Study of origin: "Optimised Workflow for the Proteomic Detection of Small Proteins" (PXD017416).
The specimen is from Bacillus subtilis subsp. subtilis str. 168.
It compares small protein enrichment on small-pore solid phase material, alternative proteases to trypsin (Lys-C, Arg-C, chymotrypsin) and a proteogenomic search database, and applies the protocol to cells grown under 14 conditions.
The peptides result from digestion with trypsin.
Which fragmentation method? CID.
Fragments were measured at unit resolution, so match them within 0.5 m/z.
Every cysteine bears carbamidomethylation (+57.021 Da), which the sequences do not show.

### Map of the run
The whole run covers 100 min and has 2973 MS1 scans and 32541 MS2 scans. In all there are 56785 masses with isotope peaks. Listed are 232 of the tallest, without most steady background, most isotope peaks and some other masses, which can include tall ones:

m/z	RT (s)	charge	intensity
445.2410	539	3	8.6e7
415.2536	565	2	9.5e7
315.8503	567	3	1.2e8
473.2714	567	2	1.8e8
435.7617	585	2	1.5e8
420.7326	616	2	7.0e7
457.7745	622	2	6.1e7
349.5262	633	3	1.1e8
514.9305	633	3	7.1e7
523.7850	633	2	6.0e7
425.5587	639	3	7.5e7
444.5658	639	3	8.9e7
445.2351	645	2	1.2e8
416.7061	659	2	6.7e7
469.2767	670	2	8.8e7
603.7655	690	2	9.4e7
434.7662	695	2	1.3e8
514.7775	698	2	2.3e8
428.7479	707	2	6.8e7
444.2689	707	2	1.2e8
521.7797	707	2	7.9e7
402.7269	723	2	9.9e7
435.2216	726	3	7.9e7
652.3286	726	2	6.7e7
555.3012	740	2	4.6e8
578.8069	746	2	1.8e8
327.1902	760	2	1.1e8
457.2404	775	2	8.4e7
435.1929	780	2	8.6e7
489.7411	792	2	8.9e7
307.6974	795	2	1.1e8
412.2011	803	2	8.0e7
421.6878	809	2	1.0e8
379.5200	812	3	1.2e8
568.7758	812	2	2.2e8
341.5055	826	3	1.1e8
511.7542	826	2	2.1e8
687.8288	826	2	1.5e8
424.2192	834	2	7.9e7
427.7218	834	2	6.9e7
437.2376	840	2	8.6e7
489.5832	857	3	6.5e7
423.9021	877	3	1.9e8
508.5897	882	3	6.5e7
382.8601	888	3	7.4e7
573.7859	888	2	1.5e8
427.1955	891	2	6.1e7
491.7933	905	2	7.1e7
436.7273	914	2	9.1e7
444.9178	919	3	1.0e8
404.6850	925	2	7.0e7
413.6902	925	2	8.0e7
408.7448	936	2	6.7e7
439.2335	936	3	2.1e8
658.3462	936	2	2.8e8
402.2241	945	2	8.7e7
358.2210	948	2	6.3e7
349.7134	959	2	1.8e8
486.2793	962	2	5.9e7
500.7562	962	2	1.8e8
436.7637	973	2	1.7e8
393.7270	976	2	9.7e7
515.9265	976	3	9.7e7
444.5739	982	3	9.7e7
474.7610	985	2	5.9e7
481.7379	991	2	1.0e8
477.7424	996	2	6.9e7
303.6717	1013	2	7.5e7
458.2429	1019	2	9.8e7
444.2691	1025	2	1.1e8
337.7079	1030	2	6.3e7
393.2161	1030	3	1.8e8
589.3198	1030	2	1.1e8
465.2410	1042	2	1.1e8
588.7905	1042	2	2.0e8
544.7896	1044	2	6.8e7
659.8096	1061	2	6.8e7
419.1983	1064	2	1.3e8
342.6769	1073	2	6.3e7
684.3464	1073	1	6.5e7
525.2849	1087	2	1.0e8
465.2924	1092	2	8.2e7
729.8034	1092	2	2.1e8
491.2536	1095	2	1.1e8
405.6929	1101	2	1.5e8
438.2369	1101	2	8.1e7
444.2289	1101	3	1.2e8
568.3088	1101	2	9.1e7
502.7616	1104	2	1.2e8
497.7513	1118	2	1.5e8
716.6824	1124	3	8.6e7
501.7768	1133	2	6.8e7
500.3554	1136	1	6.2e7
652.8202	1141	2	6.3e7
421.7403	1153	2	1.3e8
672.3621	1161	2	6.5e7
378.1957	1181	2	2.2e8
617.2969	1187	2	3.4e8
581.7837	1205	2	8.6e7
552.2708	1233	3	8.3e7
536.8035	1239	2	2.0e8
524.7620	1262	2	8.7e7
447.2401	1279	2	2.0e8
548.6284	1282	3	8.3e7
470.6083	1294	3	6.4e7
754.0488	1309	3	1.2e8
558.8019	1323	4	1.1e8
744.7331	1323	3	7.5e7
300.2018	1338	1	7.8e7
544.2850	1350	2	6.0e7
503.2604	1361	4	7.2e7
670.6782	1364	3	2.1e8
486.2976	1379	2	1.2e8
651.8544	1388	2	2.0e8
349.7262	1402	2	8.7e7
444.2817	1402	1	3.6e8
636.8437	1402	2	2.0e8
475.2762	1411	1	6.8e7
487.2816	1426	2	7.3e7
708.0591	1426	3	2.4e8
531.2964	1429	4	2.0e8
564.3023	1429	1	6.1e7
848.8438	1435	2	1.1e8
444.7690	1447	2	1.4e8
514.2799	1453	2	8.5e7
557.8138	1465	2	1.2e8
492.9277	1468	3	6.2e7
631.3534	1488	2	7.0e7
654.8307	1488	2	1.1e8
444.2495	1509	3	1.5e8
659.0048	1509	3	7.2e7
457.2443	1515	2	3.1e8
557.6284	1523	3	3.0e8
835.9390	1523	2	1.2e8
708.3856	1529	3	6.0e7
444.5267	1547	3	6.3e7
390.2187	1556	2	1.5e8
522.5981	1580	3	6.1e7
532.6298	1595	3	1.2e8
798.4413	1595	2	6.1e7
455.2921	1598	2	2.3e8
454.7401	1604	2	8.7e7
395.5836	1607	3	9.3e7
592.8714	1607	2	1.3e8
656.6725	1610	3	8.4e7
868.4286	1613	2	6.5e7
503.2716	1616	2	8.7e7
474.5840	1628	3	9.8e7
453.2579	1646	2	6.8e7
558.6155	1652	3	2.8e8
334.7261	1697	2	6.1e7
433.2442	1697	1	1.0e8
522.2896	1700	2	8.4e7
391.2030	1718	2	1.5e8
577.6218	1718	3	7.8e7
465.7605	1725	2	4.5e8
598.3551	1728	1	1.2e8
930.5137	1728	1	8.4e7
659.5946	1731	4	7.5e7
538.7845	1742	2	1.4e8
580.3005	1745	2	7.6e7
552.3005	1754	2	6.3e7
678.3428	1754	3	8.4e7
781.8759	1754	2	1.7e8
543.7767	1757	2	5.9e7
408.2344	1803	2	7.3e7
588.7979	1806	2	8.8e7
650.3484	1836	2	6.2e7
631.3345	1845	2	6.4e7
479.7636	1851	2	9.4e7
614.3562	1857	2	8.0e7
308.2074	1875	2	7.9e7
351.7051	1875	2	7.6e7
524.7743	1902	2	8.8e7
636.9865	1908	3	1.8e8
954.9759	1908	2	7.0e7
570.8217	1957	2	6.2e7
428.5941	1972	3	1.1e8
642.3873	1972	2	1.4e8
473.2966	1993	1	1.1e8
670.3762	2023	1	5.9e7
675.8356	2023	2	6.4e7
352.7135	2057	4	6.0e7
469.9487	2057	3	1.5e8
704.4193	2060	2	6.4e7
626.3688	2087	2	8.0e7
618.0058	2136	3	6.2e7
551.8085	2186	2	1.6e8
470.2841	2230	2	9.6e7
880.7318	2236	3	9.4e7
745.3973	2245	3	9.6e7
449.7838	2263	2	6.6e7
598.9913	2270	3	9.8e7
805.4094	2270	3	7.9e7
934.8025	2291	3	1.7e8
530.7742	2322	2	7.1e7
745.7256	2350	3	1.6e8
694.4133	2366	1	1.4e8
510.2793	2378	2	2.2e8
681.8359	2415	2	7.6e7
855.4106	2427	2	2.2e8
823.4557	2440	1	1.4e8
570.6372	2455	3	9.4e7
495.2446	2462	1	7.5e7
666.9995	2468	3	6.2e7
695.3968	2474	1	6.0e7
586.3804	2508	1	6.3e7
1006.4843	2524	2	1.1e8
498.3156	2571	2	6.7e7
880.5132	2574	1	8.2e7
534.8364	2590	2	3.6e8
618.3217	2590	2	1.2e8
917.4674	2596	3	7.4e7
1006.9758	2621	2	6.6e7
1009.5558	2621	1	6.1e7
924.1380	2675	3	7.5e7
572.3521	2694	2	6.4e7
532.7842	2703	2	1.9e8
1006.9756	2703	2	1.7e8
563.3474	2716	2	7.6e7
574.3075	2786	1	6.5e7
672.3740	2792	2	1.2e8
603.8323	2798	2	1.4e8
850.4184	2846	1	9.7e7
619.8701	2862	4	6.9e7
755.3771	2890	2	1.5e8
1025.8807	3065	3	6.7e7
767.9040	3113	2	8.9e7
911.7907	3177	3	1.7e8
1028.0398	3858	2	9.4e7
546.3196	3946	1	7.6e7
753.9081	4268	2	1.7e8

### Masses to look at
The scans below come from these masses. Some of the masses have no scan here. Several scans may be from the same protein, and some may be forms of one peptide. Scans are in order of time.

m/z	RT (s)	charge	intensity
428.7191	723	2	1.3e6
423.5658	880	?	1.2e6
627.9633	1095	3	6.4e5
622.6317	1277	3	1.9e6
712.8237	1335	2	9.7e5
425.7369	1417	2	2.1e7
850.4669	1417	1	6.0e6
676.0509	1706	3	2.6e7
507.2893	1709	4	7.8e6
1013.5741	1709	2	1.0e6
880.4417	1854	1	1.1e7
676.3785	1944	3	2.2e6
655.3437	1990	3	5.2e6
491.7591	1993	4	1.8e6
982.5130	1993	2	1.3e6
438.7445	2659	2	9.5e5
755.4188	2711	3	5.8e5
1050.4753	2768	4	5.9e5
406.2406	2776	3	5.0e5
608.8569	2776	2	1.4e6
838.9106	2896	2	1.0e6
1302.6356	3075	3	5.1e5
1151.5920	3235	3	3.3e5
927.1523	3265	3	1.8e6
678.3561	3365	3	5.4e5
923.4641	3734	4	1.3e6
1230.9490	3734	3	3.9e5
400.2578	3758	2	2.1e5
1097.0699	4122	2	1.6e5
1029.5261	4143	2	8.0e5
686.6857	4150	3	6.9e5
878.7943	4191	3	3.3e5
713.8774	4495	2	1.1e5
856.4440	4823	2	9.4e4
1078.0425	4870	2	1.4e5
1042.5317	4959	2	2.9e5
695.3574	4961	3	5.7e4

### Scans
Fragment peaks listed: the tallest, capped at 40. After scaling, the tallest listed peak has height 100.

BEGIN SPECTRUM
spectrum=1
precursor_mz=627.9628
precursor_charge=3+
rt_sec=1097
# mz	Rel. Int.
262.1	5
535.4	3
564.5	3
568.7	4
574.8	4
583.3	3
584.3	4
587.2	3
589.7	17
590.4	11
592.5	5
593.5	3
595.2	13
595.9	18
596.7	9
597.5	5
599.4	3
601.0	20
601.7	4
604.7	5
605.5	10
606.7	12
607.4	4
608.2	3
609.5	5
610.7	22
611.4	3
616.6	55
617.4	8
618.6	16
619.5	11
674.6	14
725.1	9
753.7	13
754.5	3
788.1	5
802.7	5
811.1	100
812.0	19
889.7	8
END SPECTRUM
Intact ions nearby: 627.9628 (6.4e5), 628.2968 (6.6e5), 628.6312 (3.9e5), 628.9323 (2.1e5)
Peak identities: {"262.1": "b2", "590.4": "y17^3", "674.6": "y13^2", "725.1": "y14^2", "753.7": "y15^2", "811.1": "y16^2"}
Top hit: NM[Oxidation]N[Deamidated]GTVGPRGEASQTFAK (confidence 55%); NM[Oxidation]NGTVGPRGEASQ[Deamidated]TFAK (confidence 10%)

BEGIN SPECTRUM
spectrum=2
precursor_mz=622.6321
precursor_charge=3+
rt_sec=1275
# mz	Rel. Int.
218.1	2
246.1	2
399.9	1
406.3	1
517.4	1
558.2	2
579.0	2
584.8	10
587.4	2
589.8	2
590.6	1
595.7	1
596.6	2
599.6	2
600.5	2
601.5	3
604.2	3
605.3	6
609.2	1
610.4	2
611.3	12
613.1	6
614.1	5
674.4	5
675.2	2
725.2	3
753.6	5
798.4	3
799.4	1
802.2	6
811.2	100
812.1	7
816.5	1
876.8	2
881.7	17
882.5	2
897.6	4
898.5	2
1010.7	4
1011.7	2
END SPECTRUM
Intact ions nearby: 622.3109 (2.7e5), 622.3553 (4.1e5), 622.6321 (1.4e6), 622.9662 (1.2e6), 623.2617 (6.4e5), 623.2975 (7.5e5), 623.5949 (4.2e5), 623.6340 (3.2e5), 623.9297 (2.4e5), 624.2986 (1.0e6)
Peak identities: {"596.6": "y11^2", "674.4": "y13^2", "675.2": "b7", "725.2": "y14^2", "753.6": "y15^2", "811.2": "y16^2", "881.7": "y8", "882.5": "y8+i"}
Top hit: NMN[Deamidated]GTVGPRGEASQTFAK (confidence 75%); NMNGTVGPRGEASQ[Deamidated]TFAK (confidence 20%)

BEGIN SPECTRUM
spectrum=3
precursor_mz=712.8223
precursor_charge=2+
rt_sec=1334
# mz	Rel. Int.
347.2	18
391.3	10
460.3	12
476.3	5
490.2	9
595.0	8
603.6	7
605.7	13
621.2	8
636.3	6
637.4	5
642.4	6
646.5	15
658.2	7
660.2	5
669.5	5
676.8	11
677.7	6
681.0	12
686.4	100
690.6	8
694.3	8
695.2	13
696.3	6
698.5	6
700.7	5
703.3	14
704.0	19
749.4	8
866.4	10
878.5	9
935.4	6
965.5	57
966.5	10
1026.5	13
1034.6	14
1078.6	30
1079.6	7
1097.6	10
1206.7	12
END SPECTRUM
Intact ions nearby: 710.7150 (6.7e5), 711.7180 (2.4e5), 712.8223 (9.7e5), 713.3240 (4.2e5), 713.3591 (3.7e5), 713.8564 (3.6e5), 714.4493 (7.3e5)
Peak identities: {"347.2": "b3", "391.3": "y3", "460.3": "b4", "490.2": "y4", "595.0": "y10-H2O^2", "704.0": "precursor-H2O^2", "749.4": "y6", "878.5": "y7", "935.4": "b8", "965.5": "y8", "966.5": "y8+i", "1034.6": "b9", "1078.6": "y9", "1079.6": "y9+i", "1206.7": "y10"}
Top hit: M[Oxidation]AQISEQMVDEK (confidence 99%)

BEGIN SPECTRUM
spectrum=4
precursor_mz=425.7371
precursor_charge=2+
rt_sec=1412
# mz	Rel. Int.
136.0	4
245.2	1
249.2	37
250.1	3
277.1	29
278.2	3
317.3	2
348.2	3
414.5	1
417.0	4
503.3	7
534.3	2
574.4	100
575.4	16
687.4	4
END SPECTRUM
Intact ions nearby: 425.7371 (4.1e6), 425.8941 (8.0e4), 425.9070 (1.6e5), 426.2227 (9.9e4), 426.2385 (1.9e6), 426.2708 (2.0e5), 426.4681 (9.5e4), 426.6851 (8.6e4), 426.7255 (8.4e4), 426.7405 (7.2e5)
Peak identities: {"249.2": "a2", "277.1": "b2", "317.3": "y3", "348.2": "b3", "417.0": "precursor-H2O^2", "503.3": "y5", "534.3": "b5", "574.4": "y6", "575.4": "y6+i", "687.4": "y7"}
Top hit: YLAADLGK (confidence 99%)

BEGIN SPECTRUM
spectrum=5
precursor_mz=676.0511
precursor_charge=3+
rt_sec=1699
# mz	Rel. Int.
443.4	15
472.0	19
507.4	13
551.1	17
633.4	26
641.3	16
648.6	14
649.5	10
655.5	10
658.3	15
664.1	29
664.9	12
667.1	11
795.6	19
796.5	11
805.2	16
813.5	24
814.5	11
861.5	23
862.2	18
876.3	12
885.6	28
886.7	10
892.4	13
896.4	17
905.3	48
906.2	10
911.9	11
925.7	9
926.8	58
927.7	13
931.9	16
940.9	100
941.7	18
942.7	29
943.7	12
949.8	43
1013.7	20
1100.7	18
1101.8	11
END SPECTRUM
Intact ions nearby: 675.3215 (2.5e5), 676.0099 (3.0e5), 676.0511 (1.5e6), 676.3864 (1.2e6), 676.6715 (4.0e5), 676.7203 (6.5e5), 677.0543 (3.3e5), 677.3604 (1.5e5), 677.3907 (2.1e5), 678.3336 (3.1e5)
Peak identities: {"443.4": "y8^2", "472.0": "y9^2", "507.4": "y10^2 or b9^2", "551.1": "y11^2", "805.2": "b15^2", "813.5": "b7", "814.5": "b7+i", "861.5": "b16^2", "885.6": "y8", "886.7": "y8+i", "892.4": "y17^2", "905.3": "b17^2", "926.8": "b8", "927.7": "b8+i", "940.9": "b18^2", "942.7": "y9", "943.7": "y9+i", "1013.7": "y10 or b9", "1100.7": "y11", "1101.8": "y11+i"}
Top hit: ENIRVNSISAGPIRTLSAK (confidence 99%)

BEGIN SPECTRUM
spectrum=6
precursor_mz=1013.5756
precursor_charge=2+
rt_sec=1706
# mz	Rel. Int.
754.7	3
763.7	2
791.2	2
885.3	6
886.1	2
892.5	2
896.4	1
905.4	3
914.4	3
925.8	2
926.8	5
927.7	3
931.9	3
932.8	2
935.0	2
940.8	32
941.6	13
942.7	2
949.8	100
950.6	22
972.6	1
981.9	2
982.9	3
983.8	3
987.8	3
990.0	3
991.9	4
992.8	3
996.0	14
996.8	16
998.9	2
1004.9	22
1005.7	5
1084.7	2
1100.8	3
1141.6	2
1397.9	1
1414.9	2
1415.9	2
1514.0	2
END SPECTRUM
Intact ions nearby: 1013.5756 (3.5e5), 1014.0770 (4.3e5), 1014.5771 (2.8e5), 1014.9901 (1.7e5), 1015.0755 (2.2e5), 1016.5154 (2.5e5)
The same neutral mass as scan 5, in a different charge state and at about the same time. The peaks in common include scan 5's b8, b18^2 and y11.
Peak identities: {"754.7": "b14^2", "926.8": "b8", "927.7": "b8+i", "940.8": "b18^2", "996.8": "y10-NH3 or b9-NH3", "1004.9": "precursor-H2O^2", "1084.7": "b10", "1100.8": "y11"}
Top hit: ENIRVNSISAGPIRTLSAK (confidence 99%)

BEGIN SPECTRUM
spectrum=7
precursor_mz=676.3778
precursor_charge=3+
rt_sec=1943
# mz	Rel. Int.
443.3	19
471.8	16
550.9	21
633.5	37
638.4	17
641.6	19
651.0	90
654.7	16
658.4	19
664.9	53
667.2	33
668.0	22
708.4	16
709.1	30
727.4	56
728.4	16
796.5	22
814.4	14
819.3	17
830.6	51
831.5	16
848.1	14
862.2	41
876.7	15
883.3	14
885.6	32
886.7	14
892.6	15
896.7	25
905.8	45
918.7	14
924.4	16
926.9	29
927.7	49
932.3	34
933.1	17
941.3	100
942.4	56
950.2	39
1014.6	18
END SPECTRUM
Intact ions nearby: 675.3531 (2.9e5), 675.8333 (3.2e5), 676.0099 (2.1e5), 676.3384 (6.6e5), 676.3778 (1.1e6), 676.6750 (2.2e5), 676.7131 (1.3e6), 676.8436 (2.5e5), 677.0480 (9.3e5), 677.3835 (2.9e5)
Relative to scan 5, this peptide measures about 0.98 Da heavier. Shared peaks include scan 5's b17^2, b18^2, y8, y8^2, y9^2, y11^2 and y17^2.
Peak identities: {"443.3": "y8^2", "471.8": "y9^2", "550.9": "y11^2", "633.5": "y18^3", "651.0": "y13^2", "658.4": "y6-NH3", "708.4": "y14^2", "727.4": "b6", "728.4": "b6+i", "796.5": "b15-H2O^2 or b7-H2O", "814.4": "b7", "862.2": "b16^2", "885.6": "y8", "886.7": "y8+i", "892.6": "y17^2", "896.7": "b17-H2O^2", "905.8": "b17^2", "941.3": "b18^2", "1014.6": "b9"}
Top hit: ENIRVN[Deamidated]SISAGPIRTLSAK (confidence 95%)

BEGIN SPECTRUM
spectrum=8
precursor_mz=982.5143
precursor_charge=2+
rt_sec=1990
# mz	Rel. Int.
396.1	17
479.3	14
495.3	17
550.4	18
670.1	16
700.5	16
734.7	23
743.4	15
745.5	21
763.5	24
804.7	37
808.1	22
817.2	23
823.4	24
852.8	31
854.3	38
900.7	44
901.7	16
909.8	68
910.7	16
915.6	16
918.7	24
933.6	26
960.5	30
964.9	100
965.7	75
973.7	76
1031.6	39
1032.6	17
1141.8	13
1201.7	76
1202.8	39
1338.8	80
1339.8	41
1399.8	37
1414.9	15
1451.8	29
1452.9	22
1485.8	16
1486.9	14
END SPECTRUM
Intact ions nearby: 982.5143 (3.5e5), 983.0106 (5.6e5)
Peak identities: {"479.3": "y4", "495.3": "b5-H2O", "550.4": "y5", "670.1": "y12^2", "745.5": "b7-H2O", "763.5": "b7", "804.7": "y15^2", "817.2": "b15^2", "823.4": "y7", "854.3": "y16^2", "909.8": "b17^2", "915.6": "b9-H2O", "933.6": "b9", "960.5": "y8", "973.7": "precursor-H2O^2", "1031.6": "y9", "1032.6": "y9+i", "1141.8": "b11", "1201.7": "y11", "1202.8": "y11+i", "1338.8": "y12", "1339.8": "y12+i", "1414.9": "b13", "1451.8": "y13", "1452.9": "y13+i", "1485.8": "b14", "1486.9": "b14+i"}
Top hit: EQVGVIHGIAHCIAFANK (confidence 99%)

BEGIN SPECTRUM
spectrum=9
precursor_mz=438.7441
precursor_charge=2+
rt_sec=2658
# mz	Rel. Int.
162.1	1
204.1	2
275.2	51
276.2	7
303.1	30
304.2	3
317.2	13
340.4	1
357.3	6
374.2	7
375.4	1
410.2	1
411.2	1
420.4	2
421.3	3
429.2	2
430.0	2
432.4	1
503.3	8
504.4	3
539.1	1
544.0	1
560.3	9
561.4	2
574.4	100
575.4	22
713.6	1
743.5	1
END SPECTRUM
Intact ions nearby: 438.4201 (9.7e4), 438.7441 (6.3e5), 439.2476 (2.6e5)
Peak identities: -
Top hit: none found

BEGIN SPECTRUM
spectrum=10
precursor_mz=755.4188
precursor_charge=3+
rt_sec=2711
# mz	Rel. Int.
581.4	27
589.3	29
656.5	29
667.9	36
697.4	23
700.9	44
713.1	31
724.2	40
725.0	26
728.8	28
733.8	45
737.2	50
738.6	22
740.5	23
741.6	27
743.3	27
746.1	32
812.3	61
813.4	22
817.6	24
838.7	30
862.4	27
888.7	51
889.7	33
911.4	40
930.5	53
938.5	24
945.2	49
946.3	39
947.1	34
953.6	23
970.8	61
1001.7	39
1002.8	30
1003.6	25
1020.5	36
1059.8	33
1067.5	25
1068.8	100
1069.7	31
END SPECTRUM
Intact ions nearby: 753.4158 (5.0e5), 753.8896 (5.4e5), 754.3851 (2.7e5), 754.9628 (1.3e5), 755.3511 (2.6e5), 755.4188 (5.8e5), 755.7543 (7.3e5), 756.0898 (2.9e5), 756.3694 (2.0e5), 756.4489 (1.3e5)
Peak identities: {"589.3": "y5", "656.5": "b6 or y12^2", "667.9": "b12^2", "817.6": "y7", "838.7": "b15^2", "930.5": "y8", "953.6": "b8", "970.8": "y17^2", "1020.5": "y18^2", "1059.8": "b19^2", "1068.8": "y19^2"}
Top hit: KPVFAICHGPQVLIDTDLLK (confidence 99%)

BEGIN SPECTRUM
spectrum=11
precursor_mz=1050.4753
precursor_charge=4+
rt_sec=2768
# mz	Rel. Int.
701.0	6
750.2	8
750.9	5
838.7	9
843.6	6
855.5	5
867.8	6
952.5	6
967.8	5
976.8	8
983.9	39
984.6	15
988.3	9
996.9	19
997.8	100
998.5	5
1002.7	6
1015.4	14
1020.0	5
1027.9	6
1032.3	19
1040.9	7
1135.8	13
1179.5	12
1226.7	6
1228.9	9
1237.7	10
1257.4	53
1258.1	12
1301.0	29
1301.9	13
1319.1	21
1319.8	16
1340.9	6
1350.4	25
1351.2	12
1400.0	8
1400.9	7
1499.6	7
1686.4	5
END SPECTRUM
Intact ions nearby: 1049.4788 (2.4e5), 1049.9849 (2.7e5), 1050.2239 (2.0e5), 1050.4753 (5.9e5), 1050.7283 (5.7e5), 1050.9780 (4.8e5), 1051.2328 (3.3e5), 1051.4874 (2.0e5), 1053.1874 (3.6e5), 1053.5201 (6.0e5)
Peak identities: {"701.0": "b11^2", "750.2": "y6", "843.6": "b14^2", "867.8": "y22^3", "988.3": "y25^3", "998.5": "b18-H2O^2", "1179.5": "b21-H2O^2", "1237.7": "b10", "1257.4": "y21^2", "1301.0": "y22^2", "1350.4": "y23^2", "1400.0": "y24^2", "1499.6": "b12"}
Top hit: RMIETFQDSEYVVSPSGSCTTMFREYPHLFQ[Deamidated]DDPK (confidence 35%); RMIETFQDSEYVVSPSGSCTTMFR[Deamidated]EYPHLFQDDPK (confidence 10%)

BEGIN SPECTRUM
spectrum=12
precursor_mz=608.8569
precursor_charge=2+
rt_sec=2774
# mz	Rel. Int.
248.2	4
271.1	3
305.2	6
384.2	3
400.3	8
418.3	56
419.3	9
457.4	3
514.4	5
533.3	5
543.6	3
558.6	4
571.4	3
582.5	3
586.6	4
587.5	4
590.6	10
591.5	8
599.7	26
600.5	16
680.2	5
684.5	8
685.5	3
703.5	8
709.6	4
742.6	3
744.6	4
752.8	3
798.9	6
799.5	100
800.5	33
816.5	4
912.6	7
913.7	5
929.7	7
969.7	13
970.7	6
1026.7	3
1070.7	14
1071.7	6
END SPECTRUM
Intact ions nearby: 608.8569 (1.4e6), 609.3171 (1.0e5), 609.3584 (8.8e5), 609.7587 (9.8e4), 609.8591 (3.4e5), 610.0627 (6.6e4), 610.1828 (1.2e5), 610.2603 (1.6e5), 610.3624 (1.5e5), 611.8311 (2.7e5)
Peak identities: {"248.2": "y2", "271.1": "b2-NH3", "305.2": "y3", "384.2": "b3-NH3", "418.3": "y4", "419.3": "y4+i", "514.4": "b4", "533.3": "y5", "571.4": "b5", "599.7": "precursor-H2O^2", "684.5": "b6", "703.5": "y7", "799.5": "b7", "800.5": "b7+i", "816.5": "y8", "929.7": "y9", "969.7": "b9", "970.7": "b9+i", "1070.7": "b10", "1071.7": "b10+i"}
Top hit: MRILGLDLGTK (confidence 99%)

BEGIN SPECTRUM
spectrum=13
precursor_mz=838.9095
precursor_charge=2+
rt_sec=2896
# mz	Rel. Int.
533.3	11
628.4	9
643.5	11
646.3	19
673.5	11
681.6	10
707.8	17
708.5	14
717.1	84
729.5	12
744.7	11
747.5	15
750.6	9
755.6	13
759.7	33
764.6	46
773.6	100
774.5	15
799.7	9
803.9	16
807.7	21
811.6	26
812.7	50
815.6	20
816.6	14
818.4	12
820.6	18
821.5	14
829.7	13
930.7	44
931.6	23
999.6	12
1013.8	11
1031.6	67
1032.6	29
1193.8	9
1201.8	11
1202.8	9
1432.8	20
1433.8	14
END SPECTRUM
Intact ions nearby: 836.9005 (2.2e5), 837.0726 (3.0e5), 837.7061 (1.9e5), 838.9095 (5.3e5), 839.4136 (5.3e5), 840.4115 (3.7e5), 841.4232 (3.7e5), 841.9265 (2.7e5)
Peak identities: {"533.3": "b5", "628.4": "b6-H2O", "643.5": "y5", "646.3": "b6", "681.6": "y12^2", "717.1": "b13^2", "729.5": "b7-H2O", "747.5": "b7", "773.6": "b14^2 or y14-H2O^2", "815.6": "y7", "930.7": "y8", "931.6": "y8+i", "1031.6": "y9", "1032.6": "y9+i", "1201.8": "y11", "1202.8": "y11+i", "1432.8": "b13", "1433.8": "b13+i"}
Top hit: LSDCGITN[Deamidated]GDRLEIL (confidence 90%)

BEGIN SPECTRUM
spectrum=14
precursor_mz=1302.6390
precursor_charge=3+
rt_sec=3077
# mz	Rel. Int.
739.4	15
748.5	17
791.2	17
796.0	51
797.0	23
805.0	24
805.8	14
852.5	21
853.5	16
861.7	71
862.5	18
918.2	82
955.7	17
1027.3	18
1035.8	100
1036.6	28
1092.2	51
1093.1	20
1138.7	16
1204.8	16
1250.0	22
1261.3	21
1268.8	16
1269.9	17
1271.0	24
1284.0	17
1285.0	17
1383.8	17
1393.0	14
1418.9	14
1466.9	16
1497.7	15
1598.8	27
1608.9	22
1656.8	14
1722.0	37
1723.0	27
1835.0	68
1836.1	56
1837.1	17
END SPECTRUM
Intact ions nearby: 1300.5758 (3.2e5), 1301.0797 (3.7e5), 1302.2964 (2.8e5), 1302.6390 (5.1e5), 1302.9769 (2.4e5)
Peak identities: {"748.5": "b14^2", "805.0": "b15^2", "861.7": "b16^2", "918.2": "b17^2", "955.7": "y8", "1027.3": "b28^3 or y18-NH3^2", "1035.8": "y18^2", "1092.2": "y19^2", "1261.3": "b23^2", "1268.8": "y11", "1383.8": "y12", "1418.9": "b26^2", "1598.8": "y14", "1608.9": "b15", "1722.0": "b16", "1723.0": "b16+i", "1835.0": "b17", "1836.1": "b17+i"}
Top hit: SVHELAGTLDRNDSIILPCDVTNDAEIETCFASIK picked at isotope +2 (confidence 90%)

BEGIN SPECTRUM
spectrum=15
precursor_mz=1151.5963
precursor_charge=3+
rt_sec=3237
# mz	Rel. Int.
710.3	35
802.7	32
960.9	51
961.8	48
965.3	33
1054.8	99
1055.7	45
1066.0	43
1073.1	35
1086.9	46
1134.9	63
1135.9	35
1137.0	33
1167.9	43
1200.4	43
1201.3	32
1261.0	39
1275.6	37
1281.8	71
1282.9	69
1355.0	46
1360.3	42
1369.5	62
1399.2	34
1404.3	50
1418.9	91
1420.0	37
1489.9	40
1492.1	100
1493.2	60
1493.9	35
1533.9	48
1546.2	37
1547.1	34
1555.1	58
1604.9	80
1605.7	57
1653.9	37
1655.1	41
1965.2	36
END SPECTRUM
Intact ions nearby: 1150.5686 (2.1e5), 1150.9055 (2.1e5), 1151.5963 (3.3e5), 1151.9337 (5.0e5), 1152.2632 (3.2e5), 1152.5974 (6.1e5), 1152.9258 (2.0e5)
Peak identities: {"710.3": "b12^2 or y13^2", "960.9": "y18^2", "1054.8": "y10", "1055.7": "y10+i", "1066.0": "y29^3", "1086.9": "b19^2", "1167.9": "y11", "1200.4": "b21^2", "1261.0": "y23^2", "1281.8": "y12", "1282.9": "y12+i", "1399.2": "y25^2", "1418.9": "y13 or b12", "1489.9": "y14", "1492.1": "y27^2", "1533.9": "b13", "1555.1": "b28^2", "1653.9": "b30^2"}
Top hit: EELVGEYLNTNRDGFLLAHNISSYSLTAVVK (confidence 90%)

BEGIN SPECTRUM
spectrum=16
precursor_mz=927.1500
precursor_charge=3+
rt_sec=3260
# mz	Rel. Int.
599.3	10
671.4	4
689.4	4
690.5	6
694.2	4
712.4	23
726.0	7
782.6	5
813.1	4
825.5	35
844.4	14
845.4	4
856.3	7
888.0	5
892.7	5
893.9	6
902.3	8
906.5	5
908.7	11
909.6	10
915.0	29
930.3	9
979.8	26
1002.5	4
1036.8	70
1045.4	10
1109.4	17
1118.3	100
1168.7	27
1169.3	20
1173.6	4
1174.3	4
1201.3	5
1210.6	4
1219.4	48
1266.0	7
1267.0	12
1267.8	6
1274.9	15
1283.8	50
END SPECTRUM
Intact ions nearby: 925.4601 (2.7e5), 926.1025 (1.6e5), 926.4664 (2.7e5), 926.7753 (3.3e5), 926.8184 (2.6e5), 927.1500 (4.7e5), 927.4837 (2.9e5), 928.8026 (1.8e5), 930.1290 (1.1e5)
Peak identities: {"689.4": "b6-H2O", "726.0": "y12^2", "782.6": "y13^2", "856.3": "y22^3", "930.3": "y16^2", "979.8": "y17^2", "1002.5": "y9-H2O", "1036.8": "y18^2", "1109.4": "y19-H2O^2 or y19-NH3^2", "1118.3": "y19^2", "1168.7": "y20^2", "1219.4": "y21^2", "1274.9": "y22-H2O^2", "1283.8": "y22^2"}
Top hit: VLETTYNVPVVLWDERLTTMAAEK picked at isotope +1 (confidence 40%)

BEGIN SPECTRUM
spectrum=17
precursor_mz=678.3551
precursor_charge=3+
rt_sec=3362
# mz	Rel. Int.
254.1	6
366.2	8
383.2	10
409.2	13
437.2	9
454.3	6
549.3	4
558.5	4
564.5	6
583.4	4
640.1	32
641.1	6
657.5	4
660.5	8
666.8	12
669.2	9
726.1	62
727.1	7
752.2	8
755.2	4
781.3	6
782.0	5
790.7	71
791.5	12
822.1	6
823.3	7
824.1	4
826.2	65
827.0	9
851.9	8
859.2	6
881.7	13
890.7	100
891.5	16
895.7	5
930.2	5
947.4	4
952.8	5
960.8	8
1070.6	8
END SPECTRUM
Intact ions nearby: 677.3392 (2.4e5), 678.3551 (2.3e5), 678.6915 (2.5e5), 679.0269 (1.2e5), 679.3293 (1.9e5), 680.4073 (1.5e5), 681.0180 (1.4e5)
Peak identities: {"254.1": "b2", "366.2": "b3-NH3", "383.2": "b3", "437.2": "b4-NH3", "454.3": "b4", "549.3": "y10-H2O^2", "558.5": "y10^2", "583.4": "b5", "640.1": "y11^2 or b6", "657.5": "b12-H2O^2", "666.8": "b12^2", "726.1": "y13^2", "755.2": "b7", "790.7": "y14^2", "826.2": "y15^2", "881.7": "y16-H2O^2", "890.7": "y16^2"}
Top hit: [Delta:H(2)C(2)]-INEAEGDYGLSRLSELIK (confidence 85%)

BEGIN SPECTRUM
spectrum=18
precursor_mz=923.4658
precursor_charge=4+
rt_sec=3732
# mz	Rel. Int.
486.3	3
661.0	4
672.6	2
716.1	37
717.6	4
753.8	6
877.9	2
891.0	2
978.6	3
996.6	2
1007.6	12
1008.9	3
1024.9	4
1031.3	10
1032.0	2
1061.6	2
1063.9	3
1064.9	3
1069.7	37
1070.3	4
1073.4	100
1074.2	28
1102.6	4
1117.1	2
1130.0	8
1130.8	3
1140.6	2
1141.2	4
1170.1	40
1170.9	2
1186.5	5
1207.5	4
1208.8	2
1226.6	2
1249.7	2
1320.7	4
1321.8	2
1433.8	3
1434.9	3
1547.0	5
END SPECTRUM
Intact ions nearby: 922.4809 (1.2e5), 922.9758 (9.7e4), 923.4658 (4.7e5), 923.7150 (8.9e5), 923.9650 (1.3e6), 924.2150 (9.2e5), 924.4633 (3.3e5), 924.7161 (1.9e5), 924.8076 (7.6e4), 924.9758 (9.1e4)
Peak identities: {"486.3": "b5", "716.1": "y20^3", "753.8": "y21^3", "1007.6": "y28^3", "1024.9": "y19^2", "1031.3": "y29^3", "1069.7": "y30^3", "1073.4": "y20^2", "1130.0": "y21^2", "1186.5": "y22^2", "1320.7": "b13", "1321.8": "b13+i", "1433.8": "b14", "1434.9": "b14+i", "1547.0": "b15"}
Top hit: AISDVDASDFDALLIPGGFSPDLLRADDRPGEFAK (confidence 90%)

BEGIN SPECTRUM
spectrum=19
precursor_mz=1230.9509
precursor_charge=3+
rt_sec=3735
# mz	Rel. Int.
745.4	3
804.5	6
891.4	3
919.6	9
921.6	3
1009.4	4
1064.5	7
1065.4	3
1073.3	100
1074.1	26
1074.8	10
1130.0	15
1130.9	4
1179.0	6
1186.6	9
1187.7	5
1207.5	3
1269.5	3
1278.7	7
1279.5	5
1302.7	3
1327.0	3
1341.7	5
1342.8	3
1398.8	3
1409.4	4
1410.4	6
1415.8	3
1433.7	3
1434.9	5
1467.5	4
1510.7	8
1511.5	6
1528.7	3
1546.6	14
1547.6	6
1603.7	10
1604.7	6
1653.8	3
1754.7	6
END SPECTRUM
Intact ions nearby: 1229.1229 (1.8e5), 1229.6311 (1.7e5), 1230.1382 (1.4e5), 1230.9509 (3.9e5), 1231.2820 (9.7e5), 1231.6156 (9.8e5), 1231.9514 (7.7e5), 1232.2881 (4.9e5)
Same neutral mass as scan 18, in a different charge state and at about the same time. Recurring here: scan 18's b14, y20^2, y21^2 and y22^2.
Peak identities: {"804.5": "y7", "919.6": "y8", "1073.3": "y20^2", "1130.0": "y21^2", "1186.6": "y22^2", "1302.7": "b13-H2O", "1409.4": "y26^2", "1415.8": "b14-H2O", "1433.7": "b14", "1510.7": "y28^2", "1528.7": "b15-H2O", "1603.7": "y30^2"}
Top hit: AISDVDASDFDALLIPGGFSPDLLRADDRPGEFAK (confidence 90%)

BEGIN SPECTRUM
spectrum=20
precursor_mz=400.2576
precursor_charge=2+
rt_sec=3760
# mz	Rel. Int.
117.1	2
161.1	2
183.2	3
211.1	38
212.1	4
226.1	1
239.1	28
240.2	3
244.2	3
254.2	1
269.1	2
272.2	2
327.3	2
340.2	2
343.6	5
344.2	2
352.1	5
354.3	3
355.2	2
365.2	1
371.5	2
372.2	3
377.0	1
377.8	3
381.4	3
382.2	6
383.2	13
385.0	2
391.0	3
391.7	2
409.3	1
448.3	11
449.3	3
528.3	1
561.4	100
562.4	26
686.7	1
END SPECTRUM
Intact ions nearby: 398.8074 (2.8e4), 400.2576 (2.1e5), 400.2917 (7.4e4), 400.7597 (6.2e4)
Peak identities: -
Top hit: none found

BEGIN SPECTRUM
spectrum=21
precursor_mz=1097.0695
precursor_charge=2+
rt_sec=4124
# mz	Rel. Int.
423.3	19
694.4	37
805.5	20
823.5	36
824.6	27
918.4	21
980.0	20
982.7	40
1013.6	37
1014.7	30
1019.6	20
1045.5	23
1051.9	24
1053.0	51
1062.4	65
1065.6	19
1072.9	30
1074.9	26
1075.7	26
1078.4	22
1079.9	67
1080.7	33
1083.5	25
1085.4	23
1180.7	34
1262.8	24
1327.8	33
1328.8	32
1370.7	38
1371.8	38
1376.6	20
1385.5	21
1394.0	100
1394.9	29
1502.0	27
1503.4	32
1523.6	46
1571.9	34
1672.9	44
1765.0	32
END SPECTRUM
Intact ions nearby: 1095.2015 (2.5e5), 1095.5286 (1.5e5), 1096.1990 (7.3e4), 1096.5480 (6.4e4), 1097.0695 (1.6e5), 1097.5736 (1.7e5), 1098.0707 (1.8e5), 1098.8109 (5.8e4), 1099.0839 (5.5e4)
Peak identities: {"423.3": "b4", "694.4": "y6", "805.5": "y7-H2O", "823.5": "y7", "1013.6": "b9", "1014.7": "b9+i", "1180.7": "y10", "1327.8": "y11", "1328.8": "y11+i", "1370.7": "b12", "1371.8": "b12+i"}
Top hit: [Delta:H(2)C(2)]-IAVLVTDQFEDIEYTSPVK (confidence 35%)

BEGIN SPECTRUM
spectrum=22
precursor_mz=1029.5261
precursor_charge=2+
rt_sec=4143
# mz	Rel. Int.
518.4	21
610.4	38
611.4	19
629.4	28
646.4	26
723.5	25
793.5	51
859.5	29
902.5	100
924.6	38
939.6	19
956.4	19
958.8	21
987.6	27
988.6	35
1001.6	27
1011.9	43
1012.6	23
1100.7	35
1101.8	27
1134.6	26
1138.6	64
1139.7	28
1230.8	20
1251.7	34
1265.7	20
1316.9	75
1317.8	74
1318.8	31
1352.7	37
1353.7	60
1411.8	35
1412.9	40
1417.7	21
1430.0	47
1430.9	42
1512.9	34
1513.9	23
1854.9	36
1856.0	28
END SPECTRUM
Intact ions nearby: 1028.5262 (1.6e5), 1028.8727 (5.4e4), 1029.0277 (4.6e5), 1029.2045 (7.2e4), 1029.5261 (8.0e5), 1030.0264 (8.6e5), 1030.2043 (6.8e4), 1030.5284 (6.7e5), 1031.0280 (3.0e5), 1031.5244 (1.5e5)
Peak identities: {"518.4": "y5", "629.4": "b6-H2O or y6-NH3", "646.4": "y6", "793.5": "y7", "902.5": "b8-H2O", "924.6": "y8", "1001.6": "b9-H2O", "1134.6": "b10", "1138.6": "y10", "1139.7": "y10+i", "1251.7": "y11", "1265.7": "b11", "1411.8": "y12", "1412.9": "b12", "1512.9": "y13", "1513.9": "y13+i", "1854.9": "b16", "1856.0": "b16+i"}
Top hit: VSLFVTCLVDMFQTNVGK (confidence 99%)

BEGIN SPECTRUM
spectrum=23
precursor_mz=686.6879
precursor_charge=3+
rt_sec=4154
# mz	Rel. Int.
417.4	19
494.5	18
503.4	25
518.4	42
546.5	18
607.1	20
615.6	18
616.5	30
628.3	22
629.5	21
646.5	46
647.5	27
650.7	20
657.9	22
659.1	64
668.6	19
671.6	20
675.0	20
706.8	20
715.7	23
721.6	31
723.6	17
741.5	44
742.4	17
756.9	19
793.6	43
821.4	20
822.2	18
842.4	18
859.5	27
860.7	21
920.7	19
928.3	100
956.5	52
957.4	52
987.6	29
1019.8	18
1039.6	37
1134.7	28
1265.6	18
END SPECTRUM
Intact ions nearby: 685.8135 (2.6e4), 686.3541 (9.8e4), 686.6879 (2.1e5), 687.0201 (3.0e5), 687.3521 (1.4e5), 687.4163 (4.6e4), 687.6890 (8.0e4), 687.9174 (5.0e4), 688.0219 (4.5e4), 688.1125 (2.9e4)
The same neutral mass as scan 22, in a different charge state and at about the same time. Recurring here: that scan's b10, b11, y5, y6 and y7.
Peak identities: {"417.4": "y4", "518.4": "y5", "546.5": "b5", "646.5": "y6", "706.8": "y12^2 or b12^2", "756.9": "y13^2", "793.6": "y7", "821.4": "b14^2", "928.3": "b16^2", "956.5": "b17^2", "1019.8": "b9", "1039.6": "y9", "1134.7": "b10", "1265.6": "b11"}
Top hit: VSLFVTCLVDMFQTNVGK (confidence 99%)

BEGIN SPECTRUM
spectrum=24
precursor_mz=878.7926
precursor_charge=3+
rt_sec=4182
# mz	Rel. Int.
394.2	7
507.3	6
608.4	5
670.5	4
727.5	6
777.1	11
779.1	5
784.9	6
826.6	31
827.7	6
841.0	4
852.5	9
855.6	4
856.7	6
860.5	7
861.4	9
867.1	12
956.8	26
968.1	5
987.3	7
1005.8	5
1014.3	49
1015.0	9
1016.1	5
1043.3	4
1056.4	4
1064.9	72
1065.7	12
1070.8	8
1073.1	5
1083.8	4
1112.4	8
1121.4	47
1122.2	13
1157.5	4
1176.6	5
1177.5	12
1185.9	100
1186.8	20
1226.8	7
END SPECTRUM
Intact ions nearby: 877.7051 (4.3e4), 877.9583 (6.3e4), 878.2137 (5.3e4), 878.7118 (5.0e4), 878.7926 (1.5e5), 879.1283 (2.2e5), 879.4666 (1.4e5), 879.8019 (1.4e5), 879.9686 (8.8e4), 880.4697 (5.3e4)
Peak identities: {"394.2": "b3", "507.3": "b4", "608.4": "b5", "727.5": "y7", "777.1": "y15^2", "826.6": "y8", "827.7": "y8+i", "852.5": "b7-H2O", "956.8": "y18^2", "1014.3": "y19^2", "1064.9": "y20^2", "1070.8": "y10", "1121.4": "y21^2", "1185.9": "y22^2", "1226.8": "y12"}
Top hit: TYELTDFIVNVLGVEDVGATLHTK (confidence 90%)

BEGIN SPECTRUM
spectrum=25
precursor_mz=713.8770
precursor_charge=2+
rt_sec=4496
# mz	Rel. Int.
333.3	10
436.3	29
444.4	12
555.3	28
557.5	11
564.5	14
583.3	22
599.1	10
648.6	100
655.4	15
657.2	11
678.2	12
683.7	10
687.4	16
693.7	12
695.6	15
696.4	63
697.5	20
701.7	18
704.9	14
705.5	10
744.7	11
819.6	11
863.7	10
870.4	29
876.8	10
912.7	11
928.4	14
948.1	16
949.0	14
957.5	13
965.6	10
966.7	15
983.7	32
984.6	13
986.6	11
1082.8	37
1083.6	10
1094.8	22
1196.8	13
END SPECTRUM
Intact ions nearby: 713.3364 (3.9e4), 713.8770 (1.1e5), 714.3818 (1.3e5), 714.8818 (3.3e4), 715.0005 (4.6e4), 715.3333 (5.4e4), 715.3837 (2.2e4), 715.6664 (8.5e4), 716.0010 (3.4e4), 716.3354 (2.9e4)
Peak identities: {"444.4": "y4", "557.5": "y5", "819.6": "y7", "870.4": "b7", "965.6": "b8-H2O", "983.7": "b8", "984.6": "b8+i", "1082.8": "b9", "1083.6": "b9+i", "1196.8": "b10"}
Top hit: TYELTDFIVNVL (confidence 99%)

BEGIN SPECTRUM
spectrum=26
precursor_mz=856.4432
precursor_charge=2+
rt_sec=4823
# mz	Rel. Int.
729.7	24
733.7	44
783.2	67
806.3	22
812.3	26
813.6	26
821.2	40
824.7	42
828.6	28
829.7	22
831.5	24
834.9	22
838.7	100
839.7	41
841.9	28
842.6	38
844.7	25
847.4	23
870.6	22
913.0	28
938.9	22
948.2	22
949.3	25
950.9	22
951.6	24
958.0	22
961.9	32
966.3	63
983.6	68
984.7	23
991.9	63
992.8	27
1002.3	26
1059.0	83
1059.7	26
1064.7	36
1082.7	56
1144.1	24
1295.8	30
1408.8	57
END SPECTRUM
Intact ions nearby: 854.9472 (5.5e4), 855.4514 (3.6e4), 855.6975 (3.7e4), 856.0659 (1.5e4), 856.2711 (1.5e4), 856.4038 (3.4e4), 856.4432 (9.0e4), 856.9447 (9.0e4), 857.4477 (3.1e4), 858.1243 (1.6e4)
Relative to scan 25, the neutral mass is about 285.13 Da heavier. Shared peaks include that scan's b7, b8 and b9. Moved by the same mass: scan 25's y4 to 729.7 (y7 here), y5 to 842.6 (y8 here).
Peak identities: {"729.7": "y7", "842.6": "y8", "847.4": "precursor-H2O^2", "870.6": "b7", "983.6": "b8", "984.7": "b8+i", "1064.7": "b9-H2O", "1082.7": "b9", "1295.8": "b11", "1408.8": "b12"}
Top hit: TYELTDFIVNVLGVE (confidence 65%)

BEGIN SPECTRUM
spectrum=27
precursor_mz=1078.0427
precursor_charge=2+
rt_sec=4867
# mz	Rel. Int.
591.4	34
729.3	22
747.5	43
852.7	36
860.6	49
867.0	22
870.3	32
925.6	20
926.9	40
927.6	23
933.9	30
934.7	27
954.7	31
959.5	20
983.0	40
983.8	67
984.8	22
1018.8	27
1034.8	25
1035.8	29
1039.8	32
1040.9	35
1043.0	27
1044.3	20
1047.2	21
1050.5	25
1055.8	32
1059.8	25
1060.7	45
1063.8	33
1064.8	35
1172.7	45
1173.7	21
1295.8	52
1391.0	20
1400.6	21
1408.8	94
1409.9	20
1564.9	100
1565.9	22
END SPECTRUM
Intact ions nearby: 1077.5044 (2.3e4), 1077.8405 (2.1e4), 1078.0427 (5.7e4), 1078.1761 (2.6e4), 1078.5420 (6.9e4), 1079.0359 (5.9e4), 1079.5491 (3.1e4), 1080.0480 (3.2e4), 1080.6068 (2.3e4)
Relative to scan 25, the neutral mass is about 728.33 Da heavier. Shared peaks include that scan's b7 and b8. Moved by the same mass: that scan's y4 to 1172.7 (y12 here).
Peak identities: {"591.4": "y6", "729.3": "y8-H2O", "747.5": "y8", "860.6": "y9", "870.3": "b7", "959.5": "y10", "983.8": "b8", "984.8": "b8+i", "1172.7": "y12", "1173.7": "y12+i", "1295.8": "b11", "1408.8": "b12", "1409.9": "b12+i", "1564.9": "b14", "1565.9": "b14+i"}
Top hit: TYELTDFIVNVLGVEDVGAT (confidence 90%)

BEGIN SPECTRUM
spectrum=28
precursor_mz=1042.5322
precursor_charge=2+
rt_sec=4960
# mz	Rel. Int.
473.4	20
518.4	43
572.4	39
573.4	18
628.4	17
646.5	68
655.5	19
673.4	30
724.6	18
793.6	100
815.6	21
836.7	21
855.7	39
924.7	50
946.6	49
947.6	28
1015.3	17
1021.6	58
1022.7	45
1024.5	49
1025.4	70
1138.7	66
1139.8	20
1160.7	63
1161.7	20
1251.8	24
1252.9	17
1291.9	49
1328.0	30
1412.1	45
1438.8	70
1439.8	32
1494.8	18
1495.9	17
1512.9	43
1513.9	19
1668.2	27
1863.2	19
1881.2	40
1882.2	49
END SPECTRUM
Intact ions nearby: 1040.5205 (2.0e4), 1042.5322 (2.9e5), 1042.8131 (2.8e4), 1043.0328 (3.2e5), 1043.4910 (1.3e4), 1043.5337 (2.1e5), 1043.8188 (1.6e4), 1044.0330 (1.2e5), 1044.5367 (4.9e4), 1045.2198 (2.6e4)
Compared with scan 23, the neutral mass is about 26.01 Da heavier. Shared peaks include that scan's y5, y6 and y7. Shifted by that mass: scan 23's b5 to 572.4, b10 to 1160.7, b11 to 1291.9.
Peak identities: {"473.4": "b4", "518.4": "y5", "572.4": "b5", "573.4": "b5+i", "628.4": "y6-H2O", "646.5": "y6", "655.5": "b6-H2O", "673.4": "b6", "793.6": "y7", "815.6": "b7-H2O", "924.7": "y8", "946.6": "b8", "947.6": "b8+i", "1138.7": "y10", "1139.8": "y10+i", "1160.7": "b10", "1161.7": "b10+i", "1251.8": "y11", "1252.9": "y11+i", "1291.9": "b11", "1438.8": "b12", "1439.8": "b12+i", "1494.8": "y13-H2O", "1512.9": "y13", "1513.9": "y13+i", "1863.2": "b16-H2O", "1881.2": "b16", "1882.2": "b16+i"}
Top hit: [Delta:H(2)C(2)]-VSLFVTCLVDMFQTNVGK (confidence 90%)

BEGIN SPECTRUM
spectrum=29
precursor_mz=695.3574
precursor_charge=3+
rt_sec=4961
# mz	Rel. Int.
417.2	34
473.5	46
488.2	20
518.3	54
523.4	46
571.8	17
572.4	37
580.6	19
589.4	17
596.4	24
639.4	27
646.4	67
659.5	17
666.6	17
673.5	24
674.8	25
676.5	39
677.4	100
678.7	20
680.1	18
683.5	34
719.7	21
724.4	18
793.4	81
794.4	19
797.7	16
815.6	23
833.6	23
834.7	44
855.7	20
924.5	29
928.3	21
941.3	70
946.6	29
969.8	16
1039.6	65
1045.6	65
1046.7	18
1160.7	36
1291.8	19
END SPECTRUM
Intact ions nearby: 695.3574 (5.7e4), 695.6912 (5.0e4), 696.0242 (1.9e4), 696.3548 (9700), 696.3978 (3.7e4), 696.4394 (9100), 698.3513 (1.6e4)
The same neutral mass as scan 28, in a different charge state and at about the same time. Recurring here: that scan's b6, b8, b10, b11, y5, y6, y7 and y8.
Peak identities: {"417.2": "y4", "473.5": "b4", "518.3": "y5", "523.4": "b9^2", "572.4": "b5", "646.4": "y6", "673.5": "b6", "793.4": "y7", "794.4": "y7+i", "815.6": "b7-H2O", "833.6": "b7", "834.7": "b14^2", "924.5": "y8", "941.3": "b16^2", "946.6": "b8", "969.8": "b17^2", "1039.6": "y9", "1045.6": "b9", "1046.7": "b9+i", "1160.7": "b10", "1291.8": "b11"}
Top hit: [Delta:H(2)C(2)]-VSLFVTCLVDMFQTNVGK (confidence 90%)

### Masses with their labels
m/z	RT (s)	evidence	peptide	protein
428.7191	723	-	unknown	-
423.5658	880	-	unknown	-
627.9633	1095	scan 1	NM[Oxidation]N[Deamidated]GTVGPRGEASQTFAK (uncertain)	yrrK, if the peptide is right
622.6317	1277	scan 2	NMN[Deamidated]GTVGPRGEASQTFAK (site uncertain)	yrrK
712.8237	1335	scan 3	M[Oxidation]AQISEQMVDEK	lutA
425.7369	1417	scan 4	YLAADLGK	fabI
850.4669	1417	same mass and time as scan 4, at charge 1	YLAADLGK	fabI
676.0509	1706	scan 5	ENIRVNSISAGPIRTLSAK	fabI
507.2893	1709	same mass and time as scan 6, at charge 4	ENIRVNSISAGPIRTLSAK	fabI
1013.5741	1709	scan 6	ENIRVNSISAGPIRTLSAK	fabI
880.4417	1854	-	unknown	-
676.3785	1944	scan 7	ENIRVN[Deamidated]SISAGPIRTLSAK	fabI
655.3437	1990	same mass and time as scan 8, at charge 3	EQVGVIHGIAHCIAFANK	fabI
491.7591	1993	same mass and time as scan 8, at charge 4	EQVGVIHGIAHCIAFANK	fabI
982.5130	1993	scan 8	EQVGVIHGIAHCIAFANK	fabI
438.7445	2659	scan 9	unknown	-
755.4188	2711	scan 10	KPVFAICHGPQVLIDTDLLK	yraA
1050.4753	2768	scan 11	RMIETFQDSEYVVSPSGSCTTMFREYPHLFQ[Deamidated]DDPK (only a guess)	lutA, if the peptide is right
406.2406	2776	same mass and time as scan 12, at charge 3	MRILGLDLGTK	yrrK
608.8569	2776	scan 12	MRILGLDLGTK	yrrK
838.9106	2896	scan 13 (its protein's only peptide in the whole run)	LSDCGITN[Deamidated]GDRLEIL	yukD (rests on one peptide)
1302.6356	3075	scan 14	SVHELAGTLDRNDSIILPCDVTNDAEIETCFASIK picked at isotope +2	fabI
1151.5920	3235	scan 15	EELVGEYLNTNRDGFLLAHNISSYSLTAVVK	fabI
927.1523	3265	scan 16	VLETTYNVPVVLWDERLTTMAAEK picked at isotope +1 (only a guess)	yrrK, if the peptide is right
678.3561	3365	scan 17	[Delta:H(2)C(2)]-INEAEGDYGLSRLSELIK	yrrK
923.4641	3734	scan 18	AISDVDASDFDALLIPGGFSPDLLRADDRPGEFAK	yraA
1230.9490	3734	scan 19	AISDVDASDFDALLIPGGFSPDLLRADDRPGEFAK	yraA
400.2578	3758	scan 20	unknown	-
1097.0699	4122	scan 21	[Delta:H(2)C(2)]-IAVLVTDQFEDIEYTSPVK (only a guess)	yraA, if the peptide is right
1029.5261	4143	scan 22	VSLFVTCLVDMFQTNVGK	lutA
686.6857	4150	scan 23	VSLFVTCLVDMFQTNVGK	lutA
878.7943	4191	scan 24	TYELTDFIVNVLGVEDVGATLHTK	lutA
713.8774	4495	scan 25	TYELTDFIVNVL	lutA
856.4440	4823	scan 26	TYELTDFIVNVLGVE (uncertain)	lutA, if the peptide is right
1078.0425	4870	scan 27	TYELTDFIVNVLGVEDVGAT	lutA
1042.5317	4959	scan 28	[Delta:H(2)C(2)]-VSLFVTCLVDMFQTNVGK	lutA
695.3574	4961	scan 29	[Delta:H(2)C(2)]-VSLFVTCLVDMFQTNVGK	lutA

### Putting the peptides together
- Scans 2, 12 and 17: 3 peptides of Putative pre-16S rRNA nuclease (yrrK, O34634). These scans cover residues 1-11, 33-50 and 64-81 of its 138 residues. Scans 1 and 16 may belong here too.
- Scans 3, 22, 23, 24, 25, 27, 28 and 29: 5 peptides of Lactate utilization protein A (lutA, O07020). These scans cover residues 3-20, 107-130 and 181-192 of its 238 residues. Scans 11 and 26 may belong here too.
- Scans 4, 5, 6, 7, 8, 14 and 15: 5 peptides of Enoyl-[acyl-carrier-protein] reductase [NADH] FabI (fabI, P54616). These scans cover residues 48-131 and 174-200 of its 258 residues.
- Scans 10, 18 and 19: 2 peptides of Putative cysteine protease YraA (yraA, O06006). These scans cover residues 56-90 and 97-116 of its 169 residues. Scan 21 may belong here too.